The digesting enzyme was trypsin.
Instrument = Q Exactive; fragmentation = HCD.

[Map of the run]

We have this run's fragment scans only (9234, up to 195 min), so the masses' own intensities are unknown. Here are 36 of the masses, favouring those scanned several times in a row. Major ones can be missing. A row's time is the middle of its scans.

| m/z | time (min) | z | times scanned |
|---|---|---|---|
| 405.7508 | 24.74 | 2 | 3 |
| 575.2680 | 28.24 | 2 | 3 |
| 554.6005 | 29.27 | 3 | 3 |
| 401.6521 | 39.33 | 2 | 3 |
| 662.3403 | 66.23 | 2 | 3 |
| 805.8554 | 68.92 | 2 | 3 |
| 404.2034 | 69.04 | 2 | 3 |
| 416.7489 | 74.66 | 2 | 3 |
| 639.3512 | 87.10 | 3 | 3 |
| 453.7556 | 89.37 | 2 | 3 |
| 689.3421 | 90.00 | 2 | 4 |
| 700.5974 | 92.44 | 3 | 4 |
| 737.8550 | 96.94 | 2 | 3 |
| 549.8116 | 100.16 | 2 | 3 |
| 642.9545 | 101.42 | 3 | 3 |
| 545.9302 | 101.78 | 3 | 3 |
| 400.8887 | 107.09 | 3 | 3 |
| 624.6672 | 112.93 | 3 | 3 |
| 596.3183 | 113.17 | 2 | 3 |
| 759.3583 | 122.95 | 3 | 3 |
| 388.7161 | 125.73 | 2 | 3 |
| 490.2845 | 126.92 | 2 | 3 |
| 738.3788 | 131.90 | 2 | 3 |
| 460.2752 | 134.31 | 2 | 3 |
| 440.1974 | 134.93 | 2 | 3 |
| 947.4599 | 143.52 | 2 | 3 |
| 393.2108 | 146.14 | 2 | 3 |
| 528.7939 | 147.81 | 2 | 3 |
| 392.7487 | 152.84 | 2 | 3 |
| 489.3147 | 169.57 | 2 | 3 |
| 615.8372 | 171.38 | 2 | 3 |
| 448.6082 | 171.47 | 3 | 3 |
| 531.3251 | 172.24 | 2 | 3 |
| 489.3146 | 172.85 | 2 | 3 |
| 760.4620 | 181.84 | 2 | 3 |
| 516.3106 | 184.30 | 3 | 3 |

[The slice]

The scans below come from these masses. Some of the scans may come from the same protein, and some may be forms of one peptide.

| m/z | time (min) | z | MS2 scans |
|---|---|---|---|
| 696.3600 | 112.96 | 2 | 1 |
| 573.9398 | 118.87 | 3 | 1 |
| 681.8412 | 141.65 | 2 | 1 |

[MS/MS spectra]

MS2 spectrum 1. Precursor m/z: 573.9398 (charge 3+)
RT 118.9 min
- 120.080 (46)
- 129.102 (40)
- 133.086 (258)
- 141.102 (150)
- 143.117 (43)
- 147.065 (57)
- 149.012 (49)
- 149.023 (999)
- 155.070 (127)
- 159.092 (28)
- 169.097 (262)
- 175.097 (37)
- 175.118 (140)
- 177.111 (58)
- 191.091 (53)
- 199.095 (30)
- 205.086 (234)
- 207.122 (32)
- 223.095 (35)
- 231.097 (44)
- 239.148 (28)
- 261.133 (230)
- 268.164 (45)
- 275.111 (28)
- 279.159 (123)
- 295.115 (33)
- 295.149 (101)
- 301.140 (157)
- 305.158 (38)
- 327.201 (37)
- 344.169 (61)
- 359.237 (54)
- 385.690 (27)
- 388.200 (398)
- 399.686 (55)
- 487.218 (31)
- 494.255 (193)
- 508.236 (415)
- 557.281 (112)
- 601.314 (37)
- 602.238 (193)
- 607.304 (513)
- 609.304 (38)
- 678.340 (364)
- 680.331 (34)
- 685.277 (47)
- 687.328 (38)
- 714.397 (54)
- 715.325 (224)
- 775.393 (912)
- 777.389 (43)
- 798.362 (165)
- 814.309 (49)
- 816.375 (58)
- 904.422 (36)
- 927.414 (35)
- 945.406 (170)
Assignment: AGDKDDITEPAVC[+45.9877]ALR
Reliability: 90%
Annotation:
- 775.393: y7
- 607.304: y5
- 508.236: y4
- 388.200: y7++
- 678.340: y6
- 169.097: int(PA)
- 715.325: b7
- 602.238: b6
- 945.406: b9
- 798.362: b8-H2O
- 141.102: int(PA-CO)
- 175.118: y1
- 816.375: b8
- 399.686: b8-H2O++
- 359.237: y3
- 268.164: int(PAV)
- 231.097: int(TE)
- 687.328: a7
- 904.422: y8
- 927.414: b9-H2O
- 487.218: b5

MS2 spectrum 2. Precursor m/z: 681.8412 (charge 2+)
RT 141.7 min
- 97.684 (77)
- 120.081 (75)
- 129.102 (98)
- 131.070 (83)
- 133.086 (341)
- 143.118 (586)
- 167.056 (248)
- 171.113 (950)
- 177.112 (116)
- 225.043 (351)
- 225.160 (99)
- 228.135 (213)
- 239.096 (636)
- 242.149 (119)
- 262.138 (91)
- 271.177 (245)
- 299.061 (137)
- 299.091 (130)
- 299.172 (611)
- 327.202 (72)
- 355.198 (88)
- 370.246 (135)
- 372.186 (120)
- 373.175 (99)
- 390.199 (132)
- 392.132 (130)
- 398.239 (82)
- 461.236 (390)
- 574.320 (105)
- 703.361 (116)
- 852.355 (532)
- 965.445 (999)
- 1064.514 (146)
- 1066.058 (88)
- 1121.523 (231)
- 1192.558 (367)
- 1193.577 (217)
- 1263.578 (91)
Assignment: VAAGVLC[+45.9877]ELAQDK
Reliability: 90%
Annotation:
- 965.445: y8
- 171.113: b2
- 299.172: b4
- 143.118: a2
- 852.355: y7
- 461.236: y4
- 1192.558: y11
- 271.177: a4
- 1121.523: y10
- 228.135: int(AGV)
- 1064.514: y9
- 370.246: a5
- 390.199: y3
- 392.132: int(LC[+45.9877]E)
- 372.186: y3-H2O
- 242.149: b3
- 703.361: y6
- 574.320: y5
- 373.175: y3-NH3
- 129.102: y1-H2O
- 262.138: y2
- 398.239: b5

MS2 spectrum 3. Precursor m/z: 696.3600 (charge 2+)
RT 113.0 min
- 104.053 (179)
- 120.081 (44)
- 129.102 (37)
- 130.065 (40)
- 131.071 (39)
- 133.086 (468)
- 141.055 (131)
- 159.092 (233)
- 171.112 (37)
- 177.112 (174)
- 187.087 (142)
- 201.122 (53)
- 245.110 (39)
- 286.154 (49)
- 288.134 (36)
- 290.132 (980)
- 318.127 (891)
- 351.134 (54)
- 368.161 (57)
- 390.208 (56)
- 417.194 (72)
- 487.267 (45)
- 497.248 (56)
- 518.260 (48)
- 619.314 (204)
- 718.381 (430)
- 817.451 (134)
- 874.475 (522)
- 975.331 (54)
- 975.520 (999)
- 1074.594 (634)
Assignment: MWVTGVVTQGASR
Reliability: 99%
Annotation:
- 975.520: y10
- 290.132: a2
- 318.127: b2
- 1074.594: y11
- 874.475: y9
- 718.381: y7
- 159.092: Imm-W
- 619.314: y6
- 104.053: Imm-M
- 817.451: y8
- 417.194: b3
- 390.208: y4
- 201.122: int(VT)
- 286.154: int(WV)

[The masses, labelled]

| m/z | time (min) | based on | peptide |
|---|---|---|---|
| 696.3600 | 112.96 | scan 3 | MWVTGVVTQGASR |
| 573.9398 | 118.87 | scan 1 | AGDKDDITEPAVC[+45.9877]ALR |
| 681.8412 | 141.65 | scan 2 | VAAGVLC[+45.9877]ELAQDK |